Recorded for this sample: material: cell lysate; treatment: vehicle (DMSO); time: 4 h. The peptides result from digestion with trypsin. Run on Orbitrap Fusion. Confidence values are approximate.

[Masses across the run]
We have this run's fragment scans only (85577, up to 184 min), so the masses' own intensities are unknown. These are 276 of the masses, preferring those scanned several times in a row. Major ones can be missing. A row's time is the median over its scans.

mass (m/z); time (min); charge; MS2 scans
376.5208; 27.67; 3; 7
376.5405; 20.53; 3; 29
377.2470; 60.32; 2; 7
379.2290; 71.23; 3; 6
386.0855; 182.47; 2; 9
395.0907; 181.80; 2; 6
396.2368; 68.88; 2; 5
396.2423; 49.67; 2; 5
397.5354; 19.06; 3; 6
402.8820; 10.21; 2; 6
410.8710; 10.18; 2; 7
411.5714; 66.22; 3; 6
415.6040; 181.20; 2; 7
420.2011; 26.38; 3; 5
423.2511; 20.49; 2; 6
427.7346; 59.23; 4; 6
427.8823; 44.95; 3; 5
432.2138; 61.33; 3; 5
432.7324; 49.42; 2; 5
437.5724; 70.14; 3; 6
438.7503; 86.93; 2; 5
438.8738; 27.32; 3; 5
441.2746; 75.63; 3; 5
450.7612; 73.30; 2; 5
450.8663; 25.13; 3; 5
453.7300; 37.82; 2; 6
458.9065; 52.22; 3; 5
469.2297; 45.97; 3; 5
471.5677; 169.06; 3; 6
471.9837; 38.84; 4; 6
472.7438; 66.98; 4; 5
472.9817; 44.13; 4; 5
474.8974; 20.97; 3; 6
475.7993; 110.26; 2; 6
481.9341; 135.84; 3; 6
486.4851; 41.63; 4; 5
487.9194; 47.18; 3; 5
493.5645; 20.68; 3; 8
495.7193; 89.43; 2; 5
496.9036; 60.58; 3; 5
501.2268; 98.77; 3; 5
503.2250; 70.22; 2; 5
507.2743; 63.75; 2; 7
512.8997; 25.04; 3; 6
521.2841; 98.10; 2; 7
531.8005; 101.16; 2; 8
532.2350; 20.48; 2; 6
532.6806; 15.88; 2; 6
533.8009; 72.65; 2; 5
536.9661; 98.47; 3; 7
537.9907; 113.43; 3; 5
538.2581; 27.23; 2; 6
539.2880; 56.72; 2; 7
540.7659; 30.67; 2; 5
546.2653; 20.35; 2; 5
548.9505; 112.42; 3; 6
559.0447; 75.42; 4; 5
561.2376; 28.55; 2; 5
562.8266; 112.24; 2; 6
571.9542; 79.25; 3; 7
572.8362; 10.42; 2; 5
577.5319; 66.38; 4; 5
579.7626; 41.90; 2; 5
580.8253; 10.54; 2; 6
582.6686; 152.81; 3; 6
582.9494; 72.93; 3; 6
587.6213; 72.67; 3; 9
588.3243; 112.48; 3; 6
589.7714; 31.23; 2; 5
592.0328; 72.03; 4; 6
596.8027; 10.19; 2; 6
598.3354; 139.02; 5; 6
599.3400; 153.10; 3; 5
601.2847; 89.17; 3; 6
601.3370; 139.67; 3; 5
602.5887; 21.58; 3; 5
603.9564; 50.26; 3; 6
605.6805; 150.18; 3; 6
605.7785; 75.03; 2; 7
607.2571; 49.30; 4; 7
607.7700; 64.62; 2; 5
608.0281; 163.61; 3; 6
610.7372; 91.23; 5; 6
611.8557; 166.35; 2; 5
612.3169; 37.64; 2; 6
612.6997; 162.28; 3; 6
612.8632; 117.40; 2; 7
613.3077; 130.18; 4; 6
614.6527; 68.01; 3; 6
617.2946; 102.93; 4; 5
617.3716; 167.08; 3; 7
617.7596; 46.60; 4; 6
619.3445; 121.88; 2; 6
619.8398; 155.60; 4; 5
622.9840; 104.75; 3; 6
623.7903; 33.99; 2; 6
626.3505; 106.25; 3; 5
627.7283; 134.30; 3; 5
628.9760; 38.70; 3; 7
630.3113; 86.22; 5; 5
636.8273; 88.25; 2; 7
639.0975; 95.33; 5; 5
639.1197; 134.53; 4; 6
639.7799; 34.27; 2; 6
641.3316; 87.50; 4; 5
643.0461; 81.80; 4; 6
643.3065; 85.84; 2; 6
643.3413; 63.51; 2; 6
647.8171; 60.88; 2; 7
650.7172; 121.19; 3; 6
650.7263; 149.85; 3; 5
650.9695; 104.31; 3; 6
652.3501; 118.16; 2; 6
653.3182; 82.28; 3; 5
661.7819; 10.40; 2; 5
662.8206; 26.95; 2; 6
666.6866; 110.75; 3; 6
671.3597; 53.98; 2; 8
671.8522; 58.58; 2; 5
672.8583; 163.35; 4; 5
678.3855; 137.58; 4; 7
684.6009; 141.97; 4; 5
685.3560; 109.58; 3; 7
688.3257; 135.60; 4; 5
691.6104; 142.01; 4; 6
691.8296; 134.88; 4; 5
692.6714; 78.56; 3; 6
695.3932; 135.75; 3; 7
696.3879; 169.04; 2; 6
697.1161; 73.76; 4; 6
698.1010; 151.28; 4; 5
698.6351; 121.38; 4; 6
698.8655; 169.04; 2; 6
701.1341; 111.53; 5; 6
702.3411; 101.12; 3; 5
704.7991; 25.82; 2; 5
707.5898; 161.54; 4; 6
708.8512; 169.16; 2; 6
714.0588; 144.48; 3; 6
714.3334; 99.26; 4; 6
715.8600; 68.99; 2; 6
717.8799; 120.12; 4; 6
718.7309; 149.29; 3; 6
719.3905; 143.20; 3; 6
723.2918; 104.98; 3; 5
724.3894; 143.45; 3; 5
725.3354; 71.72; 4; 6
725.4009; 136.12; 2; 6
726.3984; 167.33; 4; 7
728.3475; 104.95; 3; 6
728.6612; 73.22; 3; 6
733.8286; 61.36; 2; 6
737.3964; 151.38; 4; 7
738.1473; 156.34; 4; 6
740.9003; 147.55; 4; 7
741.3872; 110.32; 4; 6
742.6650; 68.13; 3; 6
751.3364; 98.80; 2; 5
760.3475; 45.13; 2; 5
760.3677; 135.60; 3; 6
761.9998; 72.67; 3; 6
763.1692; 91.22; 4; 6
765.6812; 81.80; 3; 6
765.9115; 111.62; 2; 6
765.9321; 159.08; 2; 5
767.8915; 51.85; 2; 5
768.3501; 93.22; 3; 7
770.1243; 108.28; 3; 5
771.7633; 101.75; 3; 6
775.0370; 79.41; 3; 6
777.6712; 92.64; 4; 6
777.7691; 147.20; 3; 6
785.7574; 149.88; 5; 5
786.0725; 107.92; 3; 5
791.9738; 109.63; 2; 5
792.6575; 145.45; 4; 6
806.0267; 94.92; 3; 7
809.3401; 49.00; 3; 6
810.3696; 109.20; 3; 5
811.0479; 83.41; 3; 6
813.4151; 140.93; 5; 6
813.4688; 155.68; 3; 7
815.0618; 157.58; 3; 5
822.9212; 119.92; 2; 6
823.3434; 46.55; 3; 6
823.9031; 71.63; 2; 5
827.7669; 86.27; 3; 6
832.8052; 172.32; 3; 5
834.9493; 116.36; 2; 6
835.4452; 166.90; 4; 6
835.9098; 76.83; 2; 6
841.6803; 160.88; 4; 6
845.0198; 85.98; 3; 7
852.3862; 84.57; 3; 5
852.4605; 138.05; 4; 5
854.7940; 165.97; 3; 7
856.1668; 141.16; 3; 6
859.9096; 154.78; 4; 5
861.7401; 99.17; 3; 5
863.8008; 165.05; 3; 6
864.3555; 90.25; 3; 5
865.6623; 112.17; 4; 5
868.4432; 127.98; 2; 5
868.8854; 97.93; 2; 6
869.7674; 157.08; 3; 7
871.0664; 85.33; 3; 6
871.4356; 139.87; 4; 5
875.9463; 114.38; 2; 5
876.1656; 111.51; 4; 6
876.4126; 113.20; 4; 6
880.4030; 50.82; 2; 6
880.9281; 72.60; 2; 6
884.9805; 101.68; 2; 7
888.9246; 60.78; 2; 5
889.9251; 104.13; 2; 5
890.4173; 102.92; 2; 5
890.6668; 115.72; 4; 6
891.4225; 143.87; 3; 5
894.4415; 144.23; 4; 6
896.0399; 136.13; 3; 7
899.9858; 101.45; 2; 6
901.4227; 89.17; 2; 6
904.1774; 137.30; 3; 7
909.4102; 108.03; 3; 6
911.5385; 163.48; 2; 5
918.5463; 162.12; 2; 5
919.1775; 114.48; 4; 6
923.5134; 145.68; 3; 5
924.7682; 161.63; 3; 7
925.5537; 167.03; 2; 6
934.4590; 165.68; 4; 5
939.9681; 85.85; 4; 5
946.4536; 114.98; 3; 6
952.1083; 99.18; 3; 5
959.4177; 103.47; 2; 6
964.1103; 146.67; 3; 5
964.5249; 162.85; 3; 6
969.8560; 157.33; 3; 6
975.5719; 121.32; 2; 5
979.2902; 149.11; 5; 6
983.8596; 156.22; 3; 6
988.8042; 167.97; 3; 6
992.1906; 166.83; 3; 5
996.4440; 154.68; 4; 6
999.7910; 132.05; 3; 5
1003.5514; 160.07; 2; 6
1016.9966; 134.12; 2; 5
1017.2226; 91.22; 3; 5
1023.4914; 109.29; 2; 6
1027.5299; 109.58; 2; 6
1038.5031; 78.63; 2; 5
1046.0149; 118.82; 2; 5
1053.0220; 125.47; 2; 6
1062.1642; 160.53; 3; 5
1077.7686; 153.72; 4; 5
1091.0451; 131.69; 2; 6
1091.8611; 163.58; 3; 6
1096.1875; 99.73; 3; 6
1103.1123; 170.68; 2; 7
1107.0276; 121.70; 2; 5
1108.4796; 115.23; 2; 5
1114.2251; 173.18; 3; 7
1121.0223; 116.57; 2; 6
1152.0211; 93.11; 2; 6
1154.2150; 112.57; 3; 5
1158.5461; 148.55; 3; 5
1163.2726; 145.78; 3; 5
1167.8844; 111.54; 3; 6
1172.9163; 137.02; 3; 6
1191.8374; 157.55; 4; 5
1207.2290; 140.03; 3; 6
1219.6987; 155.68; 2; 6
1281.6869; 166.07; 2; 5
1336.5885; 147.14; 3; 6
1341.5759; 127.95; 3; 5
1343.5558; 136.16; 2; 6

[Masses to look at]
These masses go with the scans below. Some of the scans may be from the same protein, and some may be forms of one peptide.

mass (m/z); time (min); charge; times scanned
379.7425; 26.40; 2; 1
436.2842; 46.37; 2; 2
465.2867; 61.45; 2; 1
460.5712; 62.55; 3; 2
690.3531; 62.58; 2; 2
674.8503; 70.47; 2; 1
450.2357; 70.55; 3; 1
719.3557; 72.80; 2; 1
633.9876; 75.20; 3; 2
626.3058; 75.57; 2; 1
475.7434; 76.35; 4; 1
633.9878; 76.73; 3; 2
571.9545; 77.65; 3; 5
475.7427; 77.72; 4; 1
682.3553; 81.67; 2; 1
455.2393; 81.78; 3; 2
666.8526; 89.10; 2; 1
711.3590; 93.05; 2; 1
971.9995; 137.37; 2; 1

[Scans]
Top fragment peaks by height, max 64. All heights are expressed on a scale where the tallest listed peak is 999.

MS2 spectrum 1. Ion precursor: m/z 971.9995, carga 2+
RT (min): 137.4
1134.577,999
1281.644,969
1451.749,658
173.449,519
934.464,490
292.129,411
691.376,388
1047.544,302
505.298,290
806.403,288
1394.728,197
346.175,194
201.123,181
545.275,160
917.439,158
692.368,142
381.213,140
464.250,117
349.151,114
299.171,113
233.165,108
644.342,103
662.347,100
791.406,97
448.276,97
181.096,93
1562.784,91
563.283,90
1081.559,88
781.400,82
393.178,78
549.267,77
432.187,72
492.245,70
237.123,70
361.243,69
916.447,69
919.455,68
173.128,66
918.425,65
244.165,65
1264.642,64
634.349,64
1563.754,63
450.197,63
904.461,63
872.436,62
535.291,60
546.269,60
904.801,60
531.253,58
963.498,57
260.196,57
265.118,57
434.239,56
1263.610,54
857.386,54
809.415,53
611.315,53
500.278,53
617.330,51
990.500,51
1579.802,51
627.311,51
Assignments: [(1134.58, "y10+"), (1281.64, "y11+"), (1451.75, "y13+"), (934.46, "y8+"), (292.13, "internal YQ"), (691.38, "y6+"), (1047.54, "y9+"), (505.30, "y5+"), (806.40, "y7+"), (1394.73, "y12+"), (346.18, "b3-H2O+"), (201.12, "b2+"), (917.44, "y8-NH3+"), (464.25, "a4+"), (349.15, "internal YQG"), (299.17, "internal QGL"), (644.34, "b6-H2O+"), (662.35, "b6+"), (791.41, "b7-H2O+"), (448.28, "y4+"), (1562.78, "y14-NH3+"), (781.40, "y14-H2O++"), (393.18, "internal TYQ"), (549.27, "b5+"), (432.19, "internal WGST"), (492.25, "b4+"), (237.12, "internal TY-CO"), (361.24, "y3+"), (916.45, "y8-H2O+"), (173.13, "a2+"), (450.20, "internal TYQG"), (531.25, "b5-H2O+"), (260.20, "y2+"), (265.12, "internal TY"), (809.42, "b7+"), (1579.80, "y14+")]
Possible identities:
  VTYQGLFSIQDWGSTIK - very strong
Source protein: a variant or close relative of Uroporphyrinogen decarboxylase (ABID13_002836, A0A3E2VSA2, Enterocloster citroniae)

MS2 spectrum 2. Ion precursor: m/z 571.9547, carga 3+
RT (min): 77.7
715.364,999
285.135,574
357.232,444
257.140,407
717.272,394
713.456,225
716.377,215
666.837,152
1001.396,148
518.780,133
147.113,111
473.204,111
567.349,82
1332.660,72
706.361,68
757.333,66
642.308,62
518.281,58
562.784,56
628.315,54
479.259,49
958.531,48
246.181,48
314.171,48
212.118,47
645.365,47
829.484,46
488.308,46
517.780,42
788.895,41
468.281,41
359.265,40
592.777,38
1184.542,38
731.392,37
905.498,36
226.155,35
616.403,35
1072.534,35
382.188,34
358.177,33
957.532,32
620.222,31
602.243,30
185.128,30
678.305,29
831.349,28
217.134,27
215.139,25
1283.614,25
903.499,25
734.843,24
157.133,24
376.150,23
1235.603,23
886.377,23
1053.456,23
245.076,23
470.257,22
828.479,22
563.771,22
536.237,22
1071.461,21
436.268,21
Assignments: [(715.36, "y12++"), (285.14, "b2+"), (357.23, "y6++"), (257.14, "a2+"), (717.27, "internal PPYDED"), (713.46, "y6+"), (666.84, "y11++"), (1001.40, "b8+"), (147.11, "y1+"), (473.20, "internal PPYD"), (567.35, "internal PKELV"), (1332.66, "y11+"), (706.36, "y12-H2O++"), (757.33, "b6+"), (642.31, "b5+"), (479.26, "y8++"), (246.18, "y2+"), (488.31, "y4+"), (788.90, "y13++"), (468.28, "internal PKEL"), (359.27, "y3+"), (226.16, "internal PK"), (616.40, "y5+"), (1072.53, "y9+"), (382.19, "b3+"), (358.18, "internal PPY"), (957.53, "y8+"), (620.22, "internal PYDED"), (602.24, "internal PPYDE"), (678.31, "b11++"), (734.84, "b12++"), (376.15, "internal PYD"), (1235.60, "y10+"), (886.38, "b7+"), (245.08, "internal DE"), (470.26, "y8-H2O++"), (828.48, "y7+")]
Possible identities:
  HFPPYDEDPKELVK - very strong
Source protein: Uroporphyrinogen decarboxylase (ABID13_002836, A0A3E2VSA2, Enterocloster citroniae)

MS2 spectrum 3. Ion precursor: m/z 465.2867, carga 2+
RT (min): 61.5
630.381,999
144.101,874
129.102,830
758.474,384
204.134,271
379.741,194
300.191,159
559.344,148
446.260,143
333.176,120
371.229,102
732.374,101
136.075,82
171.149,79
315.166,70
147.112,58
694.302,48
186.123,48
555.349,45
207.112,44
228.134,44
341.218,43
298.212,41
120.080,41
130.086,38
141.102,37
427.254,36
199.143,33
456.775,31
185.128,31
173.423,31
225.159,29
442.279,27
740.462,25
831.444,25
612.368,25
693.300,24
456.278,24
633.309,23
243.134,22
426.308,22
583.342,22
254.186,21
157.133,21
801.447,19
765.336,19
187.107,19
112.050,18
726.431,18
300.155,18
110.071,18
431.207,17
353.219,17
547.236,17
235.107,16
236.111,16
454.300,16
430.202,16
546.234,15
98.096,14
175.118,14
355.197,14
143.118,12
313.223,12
Assignments: no ion series assigned
Possible identities: unassigned

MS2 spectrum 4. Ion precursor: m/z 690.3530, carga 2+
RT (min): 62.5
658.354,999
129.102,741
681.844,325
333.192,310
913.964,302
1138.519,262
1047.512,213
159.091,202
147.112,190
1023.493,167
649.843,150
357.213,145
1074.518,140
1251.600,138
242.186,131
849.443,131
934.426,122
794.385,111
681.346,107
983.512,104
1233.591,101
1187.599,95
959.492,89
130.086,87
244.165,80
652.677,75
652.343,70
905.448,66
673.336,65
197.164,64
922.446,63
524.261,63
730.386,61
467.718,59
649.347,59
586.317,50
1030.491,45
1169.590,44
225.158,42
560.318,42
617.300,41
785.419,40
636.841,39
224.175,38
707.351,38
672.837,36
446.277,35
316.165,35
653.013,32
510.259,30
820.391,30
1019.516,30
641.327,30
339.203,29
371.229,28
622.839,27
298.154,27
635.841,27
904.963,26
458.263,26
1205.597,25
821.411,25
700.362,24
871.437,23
Assignments: [(658.35, "precursor-CH4SO++"), (129.10, "y1-H2O+"), (681.84, "precursor-NH3++"), (333.19, "y2+"), (1138.52, "y9+"), (1047.51, "b9+"), (159.09, "Imm-W"), (147.11, "y1+"), (1023.49, "y8+"), (357.21, "b3+"), (1074.52, "y9-CH4SO+"), (1251.60, "y10+"), (242.19, "b2+"), (934.43, "b8+"), (794.39, "y6+"), (681.35, "precursor-H2O++"), (983.51, "b9-CH4SO+"), (1233.59, "b10+"), (1187.60, "y10-CH4SO+"), (959.49, "y8-CH4SO+"), (130.09, "y1-NH3+"), (922.45, "y7+"), (524.26, "b9++"), (730.39, "y6-CH4SO+"), (467.72, "b8++"), (586.32, "b5+"), (1030.49, "b9-NH3+"), (1169.59, "b10-CH4SO+"), (225.16, "b2-NH3+"), (560.32, "y4+"), (617.30, "b10++"), (224.18, "b2-H2O+"), (707.35, "y5+"), (446.28, "y3+"), (316.17, "y2-NH3+"), (820.39, "b7+"), (1019.52, "a9+"), (339.20, "b3-H2O+"), (458.26, "b4+"), (1205.60, "a10+")]
Possible identities:
  KLDTQSM(ox)NLWK - very strong
Source protein: Uroporphyrinogen decarboxylase (ABID13_002836, A0A3E2VSA2, Enterocloster citroniae)

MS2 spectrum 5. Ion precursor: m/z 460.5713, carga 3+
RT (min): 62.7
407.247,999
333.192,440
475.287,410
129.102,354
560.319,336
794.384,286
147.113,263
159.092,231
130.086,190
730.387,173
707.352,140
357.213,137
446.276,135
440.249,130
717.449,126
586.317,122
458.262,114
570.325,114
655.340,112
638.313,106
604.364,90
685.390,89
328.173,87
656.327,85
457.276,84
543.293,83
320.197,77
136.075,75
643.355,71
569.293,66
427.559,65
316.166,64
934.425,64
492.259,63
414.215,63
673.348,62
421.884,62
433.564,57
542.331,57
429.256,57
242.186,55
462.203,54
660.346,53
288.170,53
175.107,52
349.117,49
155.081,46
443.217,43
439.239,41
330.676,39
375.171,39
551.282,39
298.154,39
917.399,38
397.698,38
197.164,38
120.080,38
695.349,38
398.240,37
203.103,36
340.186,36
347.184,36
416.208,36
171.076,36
Same neutral mass as scan 4, in a different charge state and at about the same time. Shared peaks include scan 4's b5+, b8+, y1+, y2+, y3+, y4+, y5+ and y6+.
Assignments: [(333.19, "y2+"), (129.10, "y1-H2O+"), (560.32, "y4+"), (794.38, "y6+"), (147.11, "y1+"), (159.09, "Imm-W"), (130.09, "y1-NH3+"), (730.39, "y6-CH4SO+"), (707.35, "y5+"), (357.21, "b3+"), (446.28, "y3+"), (440.25, "b4-H2O+"), (586.32, "b5+"), (458.26, "b4+"), (655.34, "b6-H2O+"), (328.17, "b6-H2O++"), (656.33, "b6-NH3+"), (543.29, "y4-NH3+"), (643.36, "y5-CH4SO+"), (569.29, "b5-NH3+"), (316.17, "y2-NH3+"), (934.43, "b8+"), (414.22, "internal NLW"), (673.35, "b6+"), (242.19, "b2+"), (462.20, "internal SM(ox)NL"), (349.12, "internal SM(ox)N"), (439.24, "precursor-CH4SO+++"), (375.17, "internal M(ox)NL"), (917.40, "b8-NH3+"), (397.70, "y6++"), (340.19, "b3-NH3+")]
Possible identities:
  KLDTQSM(ox)NLWK - very strong
Source protein: Uroporphyrinogen decarboxylase (ABID13_002836, A0A3E2VSA2, Enterocloster citroniae)

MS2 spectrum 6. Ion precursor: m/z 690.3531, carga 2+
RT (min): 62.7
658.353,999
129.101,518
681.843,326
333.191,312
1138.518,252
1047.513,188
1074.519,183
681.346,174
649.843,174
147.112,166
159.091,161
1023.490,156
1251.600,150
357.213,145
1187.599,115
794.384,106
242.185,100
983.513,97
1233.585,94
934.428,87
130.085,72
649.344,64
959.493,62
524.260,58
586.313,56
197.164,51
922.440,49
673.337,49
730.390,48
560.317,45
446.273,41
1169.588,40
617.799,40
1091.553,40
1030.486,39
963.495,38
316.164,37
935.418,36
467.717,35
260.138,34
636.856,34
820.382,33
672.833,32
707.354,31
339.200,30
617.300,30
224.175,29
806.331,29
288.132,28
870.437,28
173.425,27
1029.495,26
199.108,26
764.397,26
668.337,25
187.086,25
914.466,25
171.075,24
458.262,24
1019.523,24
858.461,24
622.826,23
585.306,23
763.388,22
The same precursor as scan 4 and at about the same time. The peaks in common include that scan's y3+, y4+, y5+, y6+, y7+, y8+, y9+ and y10+.
Assignments: [(658.35, "precursor-CH4SO++"), (129.10, "y1-H2O+"), (681.84, "precursor-NH3++"), (333.19, "y2+"), (1138.52, "y9+"), (1047.51, "b9+"), (1074.52, "y9-CH4SO+"), (681.35, "precursor-H2O++"), (147.11, "y1+"), (159.09, "Imm-W"), (1023.49, "y8+"), (1251.60, "y10+"), (357.21, "b3+"), (1187.60, "y10-CH4SO+"), (794.38, "y6+"), (242.19, "b2+"), (983.51, "b9-CH4SO+"), (1233.59, "b10+"), (934.43, "b8+"), (130.09, "y1-NH3+"), (959.49, "y8-CH4SO+"), (524.26, "b9++"), (586.31, "b5+"), (922.44, "y7+"), (730.39, "y6-CH4SO+"), (560.32, "y4+"), (446.27, "y3+"), (1169.59, "b10-CH4SO+"), (617.80, "b10++ M+1"), (1030.49, "b9-NH3+"), (316.16, "y2-NH3+"), (467.72, "b8++"), (820.38, "b7+"), (707.35, "y5+"), (339.20, "b3-H2O+"), (617.30, "b10++"), (224.18, "b2-H2O+"), (1029.50, "b9-H2O+"), (458.26, "b4+"), (1019.52, "a9+")]
Possible identities:
  KLDTQSM(ox)NLWK - very strong
Source protein: Uroporphyrinogen decarboxylase (ABID13_002836, A0A3E2VSA2, Enterocloster citroniae)

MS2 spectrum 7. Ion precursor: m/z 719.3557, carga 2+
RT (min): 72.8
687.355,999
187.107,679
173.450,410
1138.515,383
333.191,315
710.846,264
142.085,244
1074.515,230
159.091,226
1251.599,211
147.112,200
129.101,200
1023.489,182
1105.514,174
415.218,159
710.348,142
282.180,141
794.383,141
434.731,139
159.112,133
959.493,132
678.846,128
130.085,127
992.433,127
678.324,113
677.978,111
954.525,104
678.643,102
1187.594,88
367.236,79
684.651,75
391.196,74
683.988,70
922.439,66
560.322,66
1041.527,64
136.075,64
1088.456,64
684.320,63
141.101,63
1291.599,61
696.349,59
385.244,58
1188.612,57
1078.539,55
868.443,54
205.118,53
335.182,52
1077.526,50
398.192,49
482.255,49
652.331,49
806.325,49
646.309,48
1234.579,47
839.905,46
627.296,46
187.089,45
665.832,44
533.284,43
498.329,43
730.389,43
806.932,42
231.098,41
Against scan 5, the neutral mass is about 58.00 Da heavier. Shared peaks include that scan's y1+, y2+, y4+ and y6+. Moved by the same mass: that scan's b3+ to 415.22, b8+ to 992.43.
Assignments: [(687.36, "precursor-CH4SO++"), (1138.52, "y9+"), (333.19, "y2+"), (710.85, "precursor-NH3++"), (1074.52, "y9-CH4SO+"), (159.09, "Imm-W"), (1251.60, "y10+"), (147.11, "y1+"), (129.10, "y1-H2O+"), (1023.49, "y8+"), (1105.51, "b9+"), (415.22, "b3+"), (710.35, "precursor-H2O++"), (282.18, "b2-H2O+"), (794.38, "y6+"), (159.11, "a1+"), (959.49, "y8-CH4SO+"), (130.09, "y1-NH3+"), (992.43, "b8+"), (1187.59, "y10-CH4SO+"), (922.44, "y7+"), (560.32, "y4+"), (1291.60, "b10+"), (1077.53, "a9+"), (398.19, "b3-NH3+"), (1234.58, "y10-NH3+"), (627.30, "b5-NH3+"), (730.39, "y6-CH4SO+")]
Possible identities:
  K(cm)LDTQSM(ox)NLWK - moderate
Source protein: Uroporphyrinogen decarboxylase (ABID13_002836, A0A3E2VSA2, Enterocloster citroniae), if the peptide is right

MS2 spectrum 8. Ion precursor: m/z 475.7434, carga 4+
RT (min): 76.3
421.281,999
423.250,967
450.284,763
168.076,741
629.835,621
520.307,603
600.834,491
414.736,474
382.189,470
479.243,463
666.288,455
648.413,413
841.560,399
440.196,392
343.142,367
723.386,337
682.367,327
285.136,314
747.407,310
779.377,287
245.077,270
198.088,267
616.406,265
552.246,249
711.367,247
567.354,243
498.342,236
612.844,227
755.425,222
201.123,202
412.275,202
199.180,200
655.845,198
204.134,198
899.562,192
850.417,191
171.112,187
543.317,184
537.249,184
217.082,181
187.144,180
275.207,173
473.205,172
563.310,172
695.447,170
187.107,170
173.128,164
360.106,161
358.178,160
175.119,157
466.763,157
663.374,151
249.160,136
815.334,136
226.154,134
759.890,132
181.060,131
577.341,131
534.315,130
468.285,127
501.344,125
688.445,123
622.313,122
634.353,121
Assignments: no ion series assigned
Possible identities: not identified

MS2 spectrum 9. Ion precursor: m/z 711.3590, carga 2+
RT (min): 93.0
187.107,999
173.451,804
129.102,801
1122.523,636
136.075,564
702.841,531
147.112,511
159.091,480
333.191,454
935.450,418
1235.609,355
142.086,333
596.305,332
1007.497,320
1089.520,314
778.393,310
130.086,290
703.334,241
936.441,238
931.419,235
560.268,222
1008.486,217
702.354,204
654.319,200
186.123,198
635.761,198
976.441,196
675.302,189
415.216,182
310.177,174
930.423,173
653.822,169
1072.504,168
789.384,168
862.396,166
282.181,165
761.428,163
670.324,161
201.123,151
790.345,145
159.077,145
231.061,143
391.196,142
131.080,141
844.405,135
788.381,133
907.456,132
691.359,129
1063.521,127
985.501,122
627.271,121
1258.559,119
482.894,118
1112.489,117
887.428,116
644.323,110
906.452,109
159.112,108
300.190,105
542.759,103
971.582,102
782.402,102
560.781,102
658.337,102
Compared with scan 5, this peptide measures about 42.01 Da heavier. The peaks in common include that scan's y1+ and y2+. Shifted by that mass: scan 5's b8+ to 976.44.
Assignments: [(129.10, "y1-H2O+"), (1122.52, "y9+"), (702.84, "precursor-NH3++"), (147.11, "y1+"), (159.09, "Imm-W"), (333.19, "y2+"), (1235.61, "y10+"), (1007.50, "y8+"), (1089.52, "b9+"), (778.39, "y6+"), (130.09, "y1-NH3+"), (702.35, "precursor-H2O++"), (976.44, "b8+"), (415.22, "b3+"), (1072.50, "b9-NH3+"), (862.40, "b7+"), (282.18, "b2-H2O+"), (691.36, "y5+"), (1258.56, "b10-NH3+"), (644.32, "b5+"), (906.45, "y7+"), (159.11, "a1+"), (300.19, "b2+")]
Possible identities:
  K(cm)LDTQSMNLWK - moderate
Source protein: Uroporphyrinogen decarboxylase (ABID13_002836, A0A3E2VSA2, Enterocloster citroniae), if the peptide is right

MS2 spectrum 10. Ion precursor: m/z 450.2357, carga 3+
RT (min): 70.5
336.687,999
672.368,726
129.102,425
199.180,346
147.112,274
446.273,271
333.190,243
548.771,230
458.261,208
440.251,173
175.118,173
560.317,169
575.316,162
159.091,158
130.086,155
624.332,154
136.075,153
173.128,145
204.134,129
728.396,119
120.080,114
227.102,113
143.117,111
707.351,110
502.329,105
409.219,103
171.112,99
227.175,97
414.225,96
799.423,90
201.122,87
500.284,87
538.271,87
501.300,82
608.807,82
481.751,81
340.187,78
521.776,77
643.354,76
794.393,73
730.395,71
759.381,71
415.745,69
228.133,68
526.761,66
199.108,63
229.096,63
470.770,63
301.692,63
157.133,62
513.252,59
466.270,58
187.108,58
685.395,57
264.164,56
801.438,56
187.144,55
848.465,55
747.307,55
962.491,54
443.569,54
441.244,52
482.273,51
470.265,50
Assignments: [(129.10, "y1-H2O+"), (147.11, "y1+"), (446.27, "y3+"), (333.19, "y2+"), (458.26, "b4+"), (440.25, "b4-H2O+"), (560.32, "y4+"), (159.09, "Imm-W"), (130.09, "y1-NH3+"), (624.33, "b6-H2O+"), (707.35, "y5+"), (340.19, "b3-NH3+"), (643.35, "y5-CH4SO+")]
Possible identities:
  KLDTPSM(ox)NLWK - very strong
Source protein: a variant or close relative of Uroporphyrinogen decarboxylase (ABID13_002836, A0A3E2VSA2, Enterocloster citroniae)

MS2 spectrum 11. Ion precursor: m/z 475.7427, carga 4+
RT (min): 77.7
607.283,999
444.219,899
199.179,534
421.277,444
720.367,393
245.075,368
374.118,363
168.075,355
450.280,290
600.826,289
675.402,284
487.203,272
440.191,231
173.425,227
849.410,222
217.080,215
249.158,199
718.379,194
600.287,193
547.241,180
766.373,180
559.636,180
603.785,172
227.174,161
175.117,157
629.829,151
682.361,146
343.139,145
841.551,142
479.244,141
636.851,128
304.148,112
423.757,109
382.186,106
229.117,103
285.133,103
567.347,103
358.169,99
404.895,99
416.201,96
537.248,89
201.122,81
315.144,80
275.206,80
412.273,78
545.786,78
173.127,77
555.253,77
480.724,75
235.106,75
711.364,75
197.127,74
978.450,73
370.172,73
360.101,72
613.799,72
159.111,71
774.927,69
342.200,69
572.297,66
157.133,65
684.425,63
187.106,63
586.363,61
Assignments: no ion series assigned
Possible identities: no confident match

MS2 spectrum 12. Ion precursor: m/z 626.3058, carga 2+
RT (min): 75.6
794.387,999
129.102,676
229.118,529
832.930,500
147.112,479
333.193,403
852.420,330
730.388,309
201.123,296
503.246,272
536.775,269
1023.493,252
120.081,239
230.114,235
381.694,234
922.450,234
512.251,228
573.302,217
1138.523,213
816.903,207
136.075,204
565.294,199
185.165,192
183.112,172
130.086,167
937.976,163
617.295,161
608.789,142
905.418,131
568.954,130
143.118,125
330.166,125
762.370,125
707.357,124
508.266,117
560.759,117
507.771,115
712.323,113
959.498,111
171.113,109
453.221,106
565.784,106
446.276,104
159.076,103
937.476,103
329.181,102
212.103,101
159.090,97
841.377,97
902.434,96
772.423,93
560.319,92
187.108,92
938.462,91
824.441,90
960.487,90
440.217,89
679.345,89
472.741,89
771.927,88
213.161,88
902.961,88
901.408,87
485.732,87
Relative to scan 4, this peptide measures about 128.09 Da lighter. Shared peaks include that scan's y2+, y3+, y4+, y5+, y6+, y7+, y8+ and y9+. Moved by the same mass: scan 4's b3+ to 229.12 (b2+ here), b4+ to 330.17 (b3+ here).
Assignments: [(794.39, "y6+"), (129.10, "y1-H2O+"), (229.12, "b2+"), (147.11, "y1+"), (333.19, "y2+"), (730.39, "y6-CH4SO+"), (201.12, "a2+"), (503.25, "y8-H2O++"), (1023.49, "y8+"), (230.11, "internal TQ"), (922.45, "y7+"), (512.25, "y8++"), (1138.52, "y9+"), (130.09, "y1-NH3+"), (617.30, "precursor-H2O++"), (905.42, "y7-NH3+"), (330.17, "b3+"), (707.36, "y5+"), (560.76, "y9-H2O++"), (959.50, "y8-CH4SO+"), (446.28, "y3+"), (212.10, "internal TQ-H2O"), (159.09, "Imm-W"), (560.32, "y4+"), (440.22, "b4-H2O+"), (901.41, "b8-H2O+")]
Possible identities:
  LDTQSM(ox)NLWK - very strong
Source protein: Uroporphyrinogen decarboxylase (ABID13_002836, A0A3E2VSA2, Enterocloster citroniae)

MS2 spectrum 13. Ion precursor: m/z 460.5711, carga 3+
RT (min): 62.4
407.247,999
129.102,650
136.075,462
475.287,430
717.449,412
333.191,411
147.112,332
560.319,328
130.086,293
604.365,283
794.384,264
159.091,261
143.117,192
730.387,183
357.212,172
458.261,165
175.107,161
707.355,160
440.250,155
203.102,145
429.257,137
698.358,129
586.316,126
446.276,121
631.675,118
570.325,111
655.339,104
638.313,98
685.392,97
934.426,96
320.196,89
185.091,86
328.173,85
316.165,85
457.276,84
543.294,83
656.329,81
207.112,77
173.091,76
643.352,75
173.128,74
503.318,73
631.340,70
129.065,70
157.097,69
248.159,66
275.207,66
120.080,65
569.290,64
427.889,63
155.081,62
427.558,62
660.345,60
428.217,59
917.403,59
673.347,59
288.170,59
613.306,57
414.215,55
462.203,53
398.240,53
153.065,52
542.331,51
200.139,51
The same neutral mass as scan 4, at another charge and at about the same time. Shared peaks include scan 4's b5+, b8+, y1+, y2+, y3+, y4+, y5+ and y6+.
Assignments: [(129.10, "y1-H2O+"), (333.19, "y2+"), (147.11, "y1+"), (560.32, "y4+"), (130.09, "y1-NH3+"), (794.38, "y6+"), (159.09, "Imm-W"), (730.39, "y6-CH4SO+"), (357.21, "b3+"), (458.26, "b4+"), (707.36, "y5+"), (440.25, "b4-H2O+"), (586.32, "b5+"), (446.28, "y3+"), (655.34, "b6-H2O+"), (934.43, "b8+"), (328.17, "b6-H2O++"), (316.17, "y2-NH3+"), (543.29, "y4-NH3+"), (656.33, "b6-NH3+"), (643.35, "y5-CH4SO+"), (569.29, "b5-NH3+"), (917.40, "b8-NH3+"), (673.35, "b6+"), (414.22, "internal NLW"), (462.20, "internal SM(ox)NL")]
Possible identities:
  KLDTQSM(ox)NLWK - very strong
Source protein: Uroporphyrinogen decarboxylase (ABID13_002836, A0A3E2VSA2, Enterocloster citroniae)

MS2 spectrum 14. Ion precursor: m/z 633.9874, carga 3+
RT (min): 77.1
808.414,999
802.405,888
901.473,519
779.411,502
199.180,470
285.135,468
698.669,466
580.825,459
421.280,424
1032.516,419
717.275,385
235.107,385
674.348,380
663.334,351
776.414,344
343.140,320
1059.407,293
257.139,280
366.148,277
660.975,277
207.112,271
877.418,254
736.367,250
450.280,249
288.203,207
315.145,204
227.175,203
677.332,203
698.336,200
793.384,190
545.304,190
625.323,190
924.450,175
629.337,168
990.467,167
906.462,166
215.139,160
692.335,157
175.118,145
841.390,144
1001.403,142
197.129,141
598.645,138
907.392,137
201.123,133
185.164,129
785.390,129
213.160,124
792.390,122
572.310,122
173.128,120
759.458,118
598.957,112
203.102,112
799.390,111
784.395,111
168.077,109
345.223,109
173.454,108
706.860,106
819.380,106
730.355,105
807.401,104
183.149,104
Assignments: no ion series assigned
Possible identities: unknown

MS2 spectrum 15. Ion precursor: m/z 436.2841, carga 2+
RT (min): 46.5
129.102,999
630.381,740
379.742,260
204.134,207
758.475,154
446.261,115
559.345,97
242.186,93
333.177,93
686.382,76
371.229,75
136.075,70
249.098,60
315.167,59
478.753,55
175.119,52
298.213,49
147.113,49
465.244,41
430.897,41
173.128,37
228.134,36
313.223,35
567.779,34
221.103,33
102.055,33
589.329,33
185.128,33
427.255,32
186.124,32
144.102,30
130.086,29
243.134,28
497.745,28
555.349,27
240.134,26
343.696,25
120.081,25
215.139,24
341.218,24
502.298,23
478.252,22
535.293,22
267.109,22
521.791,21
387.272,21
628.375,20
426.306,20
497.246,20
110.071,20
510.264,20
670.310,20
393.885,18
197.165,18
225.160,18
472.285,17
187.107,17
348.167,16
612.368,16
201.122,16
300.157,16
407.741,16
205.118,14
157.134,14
Assignments: [(129.10, "y1-H2O+"), (630.38, "y6+"), (379.74, "y7++"), (204.13, "y2+"), (758.48, "y7+"), (446.26, "y4+"), (559.35, "y5+"), (242.19, "b2+"), (333.18, "y3+"), (371.23, "y7-NH3++"), (315.17, "y3-H2O+"), (298.21, "internal ALL"), (147.11, "y1+"), (313.22, "b3+"), (102.06, "Imm-E"), (185.13, "internal AL"), (427.26, "internal ALLE"), (186.12, "y2-H2O+"), (130.09, "y1-NH3+"), (243.13, "internal LE"), (215.14, "internal LE-CO"), (426.31, "b4+"), (225.16, "b2-NH3+"), (187.11, "y2-NH3+"), (612.37, "y6-H2O+"), (300.16, "internal LEG"), (157.13, "internal AL-CO")]
Possible identities:
  IKALLEGK - very strong
Source protein: Uroporphyrinogen decarboxylase (ABID13_002836, A0A3E2VSA2, Enterocloster citroniae)
Likely co-fragmented peptide: EHVEKPSDVLR [z=3] - y1+ 175.12, b2+ 267.11, y3+ 387.27, y4+ 502.30, y5+ 589.33, y6+ 686.38

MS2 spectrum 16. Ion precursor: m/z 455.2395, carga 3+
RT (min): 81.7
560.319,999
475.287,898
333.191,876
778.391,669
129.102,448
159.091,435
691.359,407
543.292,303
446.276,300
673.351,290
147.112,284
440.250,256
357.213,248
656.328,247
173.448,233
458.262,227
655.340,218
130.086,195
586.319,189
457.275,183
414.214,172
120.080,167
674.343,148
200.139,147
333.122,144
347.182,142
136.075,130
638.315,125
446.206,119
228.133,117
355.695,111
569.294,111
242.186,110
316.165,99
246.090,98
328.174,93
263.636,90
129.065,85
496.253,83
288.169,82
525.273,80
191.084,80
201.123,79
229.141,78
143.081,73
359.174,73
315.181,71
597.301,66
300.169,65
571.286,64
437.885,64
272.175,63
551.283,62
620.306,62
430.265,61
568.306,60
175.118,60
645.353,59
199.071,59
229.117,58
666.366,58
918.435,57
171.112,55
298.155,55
Against scan 4, this peptide measures about 15.99 Da lighter. Shared peaks include scan 4's b2+, b3+, b4+, b5+, y1+, y2+, y3+ and y4+. Moved by the same mass: scan 4's b8+ to 918.44, y5+ to 691.36, y6+ to 778.39.
Assignments: [(560.32, "y4+"), (333.19, "y2+"), (778.39, "y6+"), (129.10, "y1-H2O+"), (159.09, "Imm-W"), (691.36, "y5+"), (543.29, "y4-NH3+"), (446.28, "y3+"), (673.35, "b6+"), (147.11, "y1+"), (440.25, "b4-H2O+"), (357.21, "b3+"), (656.33, "b6-NH3+"), (458.26, "b4+"), (655.34, "b6-H2O+"), (130.09, "y1-NH3+"), (586.32, "b5+"), (414.21, "internal NLW"), (200.14, "internal NL-CO"), (333.12, "internal SMN"), (446.21, "internal SMNL"), (228.13, "internal NL"), (569.29, "b5-NH3+"), (242.19, "b2+"), (316.17, "y2-NH3+"), (246.09, "internal MN"), (328.17, "b6-H2O++"), (201.12, "internal LD-CO"), (359.17, "internal MNL"), (315.18, "y2-H2O+"), (300.17, "internal LW"), (272.18, "internal LW-CO"), (430.27, "a4+"), (568.31, "b5-H2O+"), (645.35, "a6+"), (229.12, "internal LD"), (918.44, "b8+")]
Possible identities:
  KLDTQSMNLWK - very strong
Source protein: Uroporphyrinogen decarboxylase (ABID13_002836, A0A3E2VSA2, Enterocloster citroniae)

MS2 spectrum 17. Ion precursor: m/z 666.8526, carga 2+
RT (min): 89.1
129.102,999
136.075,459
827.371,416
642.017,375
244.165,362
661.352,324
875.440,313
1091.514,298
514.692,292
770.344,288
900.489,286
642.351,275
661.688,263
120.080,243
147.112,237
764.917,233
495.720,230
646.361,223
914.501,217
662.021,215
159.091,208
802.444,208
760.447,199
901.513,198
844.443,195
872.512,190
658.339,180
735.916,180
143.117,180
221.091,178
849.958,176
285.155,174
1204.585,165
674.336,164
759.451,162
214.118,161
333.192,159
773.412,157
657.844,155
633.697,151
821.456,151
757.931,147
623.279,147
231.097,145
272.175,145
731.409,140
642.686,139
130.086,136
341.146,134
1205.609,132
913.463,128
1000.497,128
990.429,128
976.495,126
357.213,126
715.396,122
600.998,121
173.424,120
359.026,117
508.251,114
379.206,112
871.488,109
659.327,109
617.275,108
Assignments: [(129.10, "y1-H2O+"), (875.44, "y7+"), (1091.51, "y9+"), (642.35, "b6+"), (147.11, "y1+"), (159.09, "Imm-W"), (658.34, "precursor-NH3++"), (1204.59, "y10+"), (674.34, "y5-NH3+"), (333.19, "y2+"), (657.84, "precursor-H2O++"), (130.09, "y1-NH3+"), (1000.50, "b9+"), (976.50, "y8+"), (357.21, "b3+")]
Possible identities:
  KLDTPSMNLWK - very strong
Source protein: a variant or close relative of Uroporphyrinogen decarboxylase (ABID13_002836, A0A3E2VSA2, Enterocloster citroniae)

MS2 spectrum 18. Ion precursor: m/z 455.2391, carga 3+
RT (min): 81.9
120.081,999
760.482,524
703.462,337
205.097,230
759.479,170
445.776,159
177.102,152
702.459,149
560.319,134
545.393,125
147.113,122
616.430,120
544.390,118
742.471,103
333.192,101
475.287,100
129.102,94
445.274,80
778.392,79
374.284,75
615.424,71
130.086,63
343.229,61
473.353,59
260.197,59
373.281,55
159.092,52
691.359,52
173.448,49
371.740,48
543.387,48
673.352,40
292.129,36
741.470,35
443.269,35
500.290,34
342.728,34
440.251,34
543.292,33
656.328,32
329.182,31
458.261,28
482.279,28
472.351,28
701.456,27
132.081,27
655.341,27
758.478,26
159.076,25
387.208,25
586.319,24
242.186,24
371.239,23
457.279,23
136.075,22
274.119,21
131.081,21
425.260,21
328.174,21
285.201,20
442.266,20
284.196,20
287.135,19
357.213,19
The same precursor as scan 16 and at about the same time. Shared peaks include that scan's b4+, b5+, b6+, y1+, y2+, y4+, y5+ and y6+.
Assignments: [(560.32, "y4+"), (147.11, "y1+"), (333.19, "y2+"), (129.10, "y1-H2O+"), (778.39, "y6+"), (130.09, "y1-NH3+"), (159.09, "Imm-W"), (691.36, "y5+"), (673.35, "b6+"), (440.25, "b4-H2O+"), (543.29, "y4-NH3+"), (656.33, "b6-NH3+"), (458.26, "b4+"), (655.34, "b6-H2O+"), (586.32, "b5+"), (242.19, "b2+"), (328.17, "b6-H2O++"), (357.21, "b3+")]
Possible identities:
  KLDTQSMNLWK - very strong
Source protein: Uroporphyrinogen decarboxylase (ABID13_002836, A0A3E2VSA2, Enterocloster citroniae)

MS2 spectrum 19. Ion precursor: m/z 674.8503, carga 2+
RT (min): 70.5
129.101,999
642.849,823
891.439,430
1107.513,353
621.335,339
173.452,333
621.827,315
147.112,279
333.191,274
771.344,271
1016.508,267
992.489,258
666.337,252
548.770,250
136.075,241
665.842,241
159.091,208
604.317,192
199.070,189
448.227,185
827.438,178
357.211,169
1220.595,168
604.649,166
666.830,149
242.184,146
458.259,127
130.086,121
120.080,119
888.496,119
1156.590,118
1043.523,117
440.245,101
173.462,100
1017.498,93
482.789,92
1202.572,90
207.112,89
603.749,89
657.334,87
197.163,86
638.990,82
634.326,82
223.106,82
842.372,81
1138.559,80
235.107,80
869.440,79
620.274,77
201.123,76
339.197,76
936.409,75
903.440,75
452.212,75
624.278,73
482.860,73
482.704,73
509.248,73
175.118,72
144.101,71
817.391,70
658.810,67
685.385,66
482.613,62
The same neutral mass as scan 10, in a different charge state and at about the same time. The peaks in common include that scan's b4+, y1+ and y2+.
Assignments: [(129.10, "y1-H2O+"), (642.85, "precursor-CH4SO++"), (891.44, "y7+"), (1107.51, "y9+"), (147.11, "y1+"), (333.19, "y2+"), (1016.51, "b9+"), (992.49, "y8+"), (666.34, "precursor-NH3++"), (665.84, "precursor-H2O++"), (159.09, "Imm-W"), (827.44, "y7-CH4SO+"), (357.21, "b3+"), (1220.60, "y10+"), (242.18, "b2+"), (458.26, "b4+"), (130.09, "y1-NH3+"), (1156.59, "y10-CH4SO+"), (440.25, "b4-H2O+"), (1202.57, "b10+"), (339.20, "b3-H2O+"), (452.21, "b8++")]
Possible identities:
  KLDTPSM(ox)NLWK - very strong
Source protein: a variant or close relative of Uroporphyrinogen decarboxylase (ABID13_002836, A0A3E2VSA2, Enterocloster citroniae)

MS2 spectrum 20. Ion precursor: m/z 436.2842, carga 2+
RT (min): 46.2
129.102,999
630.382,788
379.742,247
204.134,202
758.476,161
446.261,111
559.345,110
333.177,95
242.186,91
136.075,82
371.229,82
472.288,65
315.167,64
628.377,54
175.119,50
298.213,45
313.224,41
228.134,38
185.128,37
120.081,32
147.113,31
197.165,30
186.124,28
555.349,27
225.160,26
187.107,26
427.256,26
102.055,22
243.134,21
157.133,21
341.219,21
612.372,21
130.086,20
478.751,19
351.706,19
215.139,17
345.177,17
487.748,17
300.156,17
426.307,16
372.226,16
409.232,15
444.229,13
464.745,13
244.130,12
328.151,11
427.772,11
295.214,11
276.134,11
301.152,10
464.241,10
The same precursor as scan 15 and at about the same time. Recurring here: scan 15's y1+, y2+, y3+, y4+, y5+, y6+, y7+ and y7++.
Assignments: [(129.10, "y1-H2O+"), (630.38, "y6+"), (379.74, "y7++"), (204.13, "y2+"), (758.48, "y7+"), (446.26, "y4+"), (559.35, "y5+"), (333.18, "y3+"), (242.19, "b2+"), (371.23, "y7-NH3++"), (315.17, "y3-H2O+"), (298.21, "internal ALL"), (313.22, "b3+"), (185.13, "internal AL"), (147.11, "y1+"), (186.12, "y2-H2O+"), (225.16, "b2-NH3+"), (187.11, "y2-NH3+"), (427.26, "internal ALLE"), (102.06, "Imm-E"), (243.13, "internal LE"), (157.13, "internal AL-CO"), (612.37, "y6-H2O+"), (130.09, "y1-NH3+"), (215.14, "internal LE-CO"), (300.16, "internal LEG"), (426.31, "b4+"), (427.77, "precursor-NH3++"), (295.21, "b3-H2O+")]
Possible identities:
  IKALLEGK - very strong
Source protein: Uroporphyrinogen decarboxylase (ABID13_002836, A0A3E2VSA2, Enterocloster citroniae)

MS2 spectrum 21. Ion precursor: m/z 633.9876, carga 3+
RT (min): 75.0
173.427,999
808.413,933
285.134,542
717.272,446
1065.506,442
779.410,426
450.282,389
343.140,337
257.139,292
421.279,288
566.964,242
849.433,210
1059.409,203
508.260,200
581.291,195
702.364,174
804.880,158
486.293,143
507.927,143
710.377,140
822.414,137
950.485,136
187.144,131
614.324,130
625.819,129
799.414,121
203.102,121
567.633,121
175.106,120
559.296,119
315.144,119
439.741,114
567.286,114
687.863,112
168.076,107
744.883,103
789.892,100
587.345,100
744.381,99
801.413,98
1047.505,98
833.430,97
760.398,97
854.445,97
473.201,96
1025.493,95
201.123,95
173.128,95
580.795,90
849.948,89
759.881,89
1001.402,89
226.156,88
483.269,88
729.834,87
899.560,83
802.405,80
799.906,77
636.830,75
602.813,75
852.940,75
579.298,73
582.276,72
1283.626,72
Assignments: no ion series assigned
Possible identities: no reliable match

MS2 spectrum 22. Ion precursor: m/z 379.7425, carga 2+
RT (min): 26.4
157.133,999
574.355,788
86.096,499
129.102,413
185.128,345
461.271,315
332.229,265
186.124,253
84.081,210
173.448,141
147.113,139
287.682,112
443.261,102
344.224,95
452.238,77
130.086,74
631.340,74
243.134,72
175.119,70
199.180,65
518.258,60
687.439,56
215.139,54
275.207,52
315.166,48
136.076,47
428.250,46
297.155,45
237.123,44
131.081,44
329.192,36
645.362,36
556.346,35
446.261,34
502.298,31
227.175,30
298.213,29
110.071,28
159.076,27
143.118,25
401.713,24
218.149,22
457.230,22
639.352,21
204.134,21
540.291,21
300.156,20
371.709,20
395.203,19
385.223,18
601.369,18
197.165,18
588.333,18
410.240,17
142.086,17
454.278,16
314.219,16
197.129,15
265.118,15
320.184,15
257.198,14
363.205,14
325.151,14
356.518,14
Assignments: [(157.13, "a2+"), (574.36, "y5+"), (86.10, "Imm-L/I"), (129.10, "y1-H2O+"), (185.13, "b2+"), (461.27, "y4+"), (332.23, "y3+"), (186.12, "internal GK"), (84.08, "Imm-K-NH3"), (147.11, "y1+"), (287.68, "y5++"), (443.26, "y4-H2O+"), (344.22, "y6++"), (130.09, "y1-NH3+"), (243.13, "internal LE"), (199.18, "internal LL-CO"), (687.44, "y6+"), (215.14, "internal LE-CO"), (275.21, "y2+"), (315.17, "internal EGK"), (428.25, "internal LEGK"), (297.16, "internal EGK-H2O"), (556.35, "y5-H2O+"), (227.18, "internal LL"), (298.21, "b3+"), (300.16, "internal LEG"), (314.22, "y3-H2O+"), (257.20, "y2-H2O+")]
Possible identities:
  ALLEGKK - strong
Source protein: Uroporphyrinogen decarboxylase (ABID13_002836, A0A3E2VSA2, Enterocloster citroniae)

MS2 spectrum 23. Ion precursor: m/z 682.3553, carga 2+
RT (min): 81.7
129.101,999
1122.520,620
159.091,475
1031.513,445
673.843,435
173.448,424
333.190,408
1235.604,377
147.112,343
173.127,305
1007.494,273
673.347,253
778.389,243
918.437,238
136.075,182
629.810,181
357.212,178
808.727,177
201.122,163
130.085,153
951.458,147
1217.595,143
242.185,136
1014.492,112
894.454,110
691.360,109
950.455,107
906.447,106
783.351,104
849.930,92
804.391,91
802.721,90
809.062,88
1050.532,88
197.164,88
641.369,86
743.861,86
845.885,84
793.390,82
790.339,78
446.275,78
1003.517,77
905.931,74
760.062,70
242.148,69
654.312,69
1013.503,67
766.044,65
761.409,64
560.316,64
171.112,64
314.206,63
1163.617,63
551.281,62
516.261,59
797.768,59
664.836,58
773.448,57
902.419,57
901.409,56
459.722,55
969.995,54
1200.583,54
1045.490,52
Same neutral mass as scan 18, at another charge and at about the same time. Shared peaks include that scan's b2+, b3+, b6+, y1+, y2+, y4+, y5+ and y6+.
Assignments: [(129.10, "y1-H2O+"), (1122.52, "y9+"), (159.09, "Imm-W"), (1031.51, "b9+"), (673.84, "precursor-NH3++"), (333.19, "y2+"), (1235.60, "y10+"), (147.11, "y1+"), (1007.49, "y8+"), (673.35, "b6+"), (778.39, "y6+"), (918.44, "b8+"), (357.21, "b3+"), (130.09, "y1-NH3+"), (1217.60, "b10+"), (242.19, "b2+"), (1014.49, "b9-NH3+"), (691.36, "y5+"), (906.45, "y7+"), (804.39, "b7+"), (446.28, "y3+"), (1003.52, "a9+"), (1013.50, "b9-H2O+"), (560.32, "y4+"), (516.26, "b9++"), (902.42, "b8-NH3+ M+1"), (901.41, "b8-NH3+"), (459.72, "b8++")]
Possible identities:
  KLDTQSMNLWK - very strong
Source protein: Uroporphyrinogen decarboxylase (ABID13_002836, A0A3E2VSA2, Enterocloster citroniae)

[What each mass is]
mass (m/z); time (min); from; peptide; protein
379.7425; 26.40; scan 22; ALLEGKK; Uroporphyrinogen decarboxylase (A0A3E2VSA2)
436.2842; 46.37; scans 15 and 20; IKALLEGK; Uroporphyrinogen decarboxylase (A0A3E2VSA2)
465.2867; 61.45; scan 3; unlabelled; -
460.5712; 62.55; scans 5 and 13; KLDTQSM(ox)NLWK; Uroporphyrinogen decarboxylase (A0A3E2VSA2)
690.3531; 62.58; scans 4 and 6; KLDTQSM(ox)NLWK; Uroporphyrinogen decarboxylase (A0A3E2VSA2)
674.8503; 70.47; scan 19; KLDTPSM(ox)NLWK; a variant or close relative of Uroporphyrinogen decarboxylase (A0A3E2VSA2)
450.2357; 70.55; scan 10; KLDTPSM(ox)NLWK; a variant or close relative of Uroporphyrinogen decarboxylase (A0A3E2VSA2)
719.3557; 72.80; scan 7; K(cm)LDTQSM(ox)NLWK (uncertain); Uroporphyrinogen decarboxylase (A0A3E2VSA2), if the peptide is right
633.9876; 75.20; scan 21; unlabelled; -
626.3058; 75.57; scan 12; LDTQSM(ox)NLWK; Uroporphyrinogen decarboxylase (A0A3E2VSA2)
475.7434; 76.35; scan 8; unlabelled; -
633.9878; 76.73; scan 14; unlabelled; -
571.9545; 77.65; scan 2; HFPPYDEDPKELVK; Uroporphyrinogen decarboxylase (A0A3E2VSA2)
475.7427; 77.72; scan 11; unlabelled; -
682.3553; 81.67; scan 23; KLDTQSMNLWK; Uroporphyrinogen decarboxylase (A0A3E2VSA2)
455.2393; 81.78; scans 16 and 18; KLDTQSMNLWK; Uroporphyrinogen decarboxylase (A0A3E2VSA2)
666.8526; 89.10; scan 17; KLDTPSMNLWK; a variant or close relative of Uroporphyrinogen decarboxylase (A0A3E2VSA2)
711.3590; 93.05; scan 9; K(cm)LDTQSMNLWK (uncertain); Uroporphyrinogen decarboxylase (A0A3E2VSA2), if the peptide is right
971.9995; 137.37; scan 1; VTYQGLFSIQDWGSTIK; a variant or close relative of Uroporphyrinogen decarboxylase (A0A3E2VSA2)

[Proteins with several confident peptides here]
- Scans 1, 2, 4, 5, 6, 10, 12, 13, 15, 16, 17, 18, 19, 20, 22 and 23: 7 peptides of Uroporphyrinogen decarboxylase (ABID13_002836, A0A3E2VSA2, Enterocloster citroniae) or of its close relatives. Scans 7 and 9 may belong here too.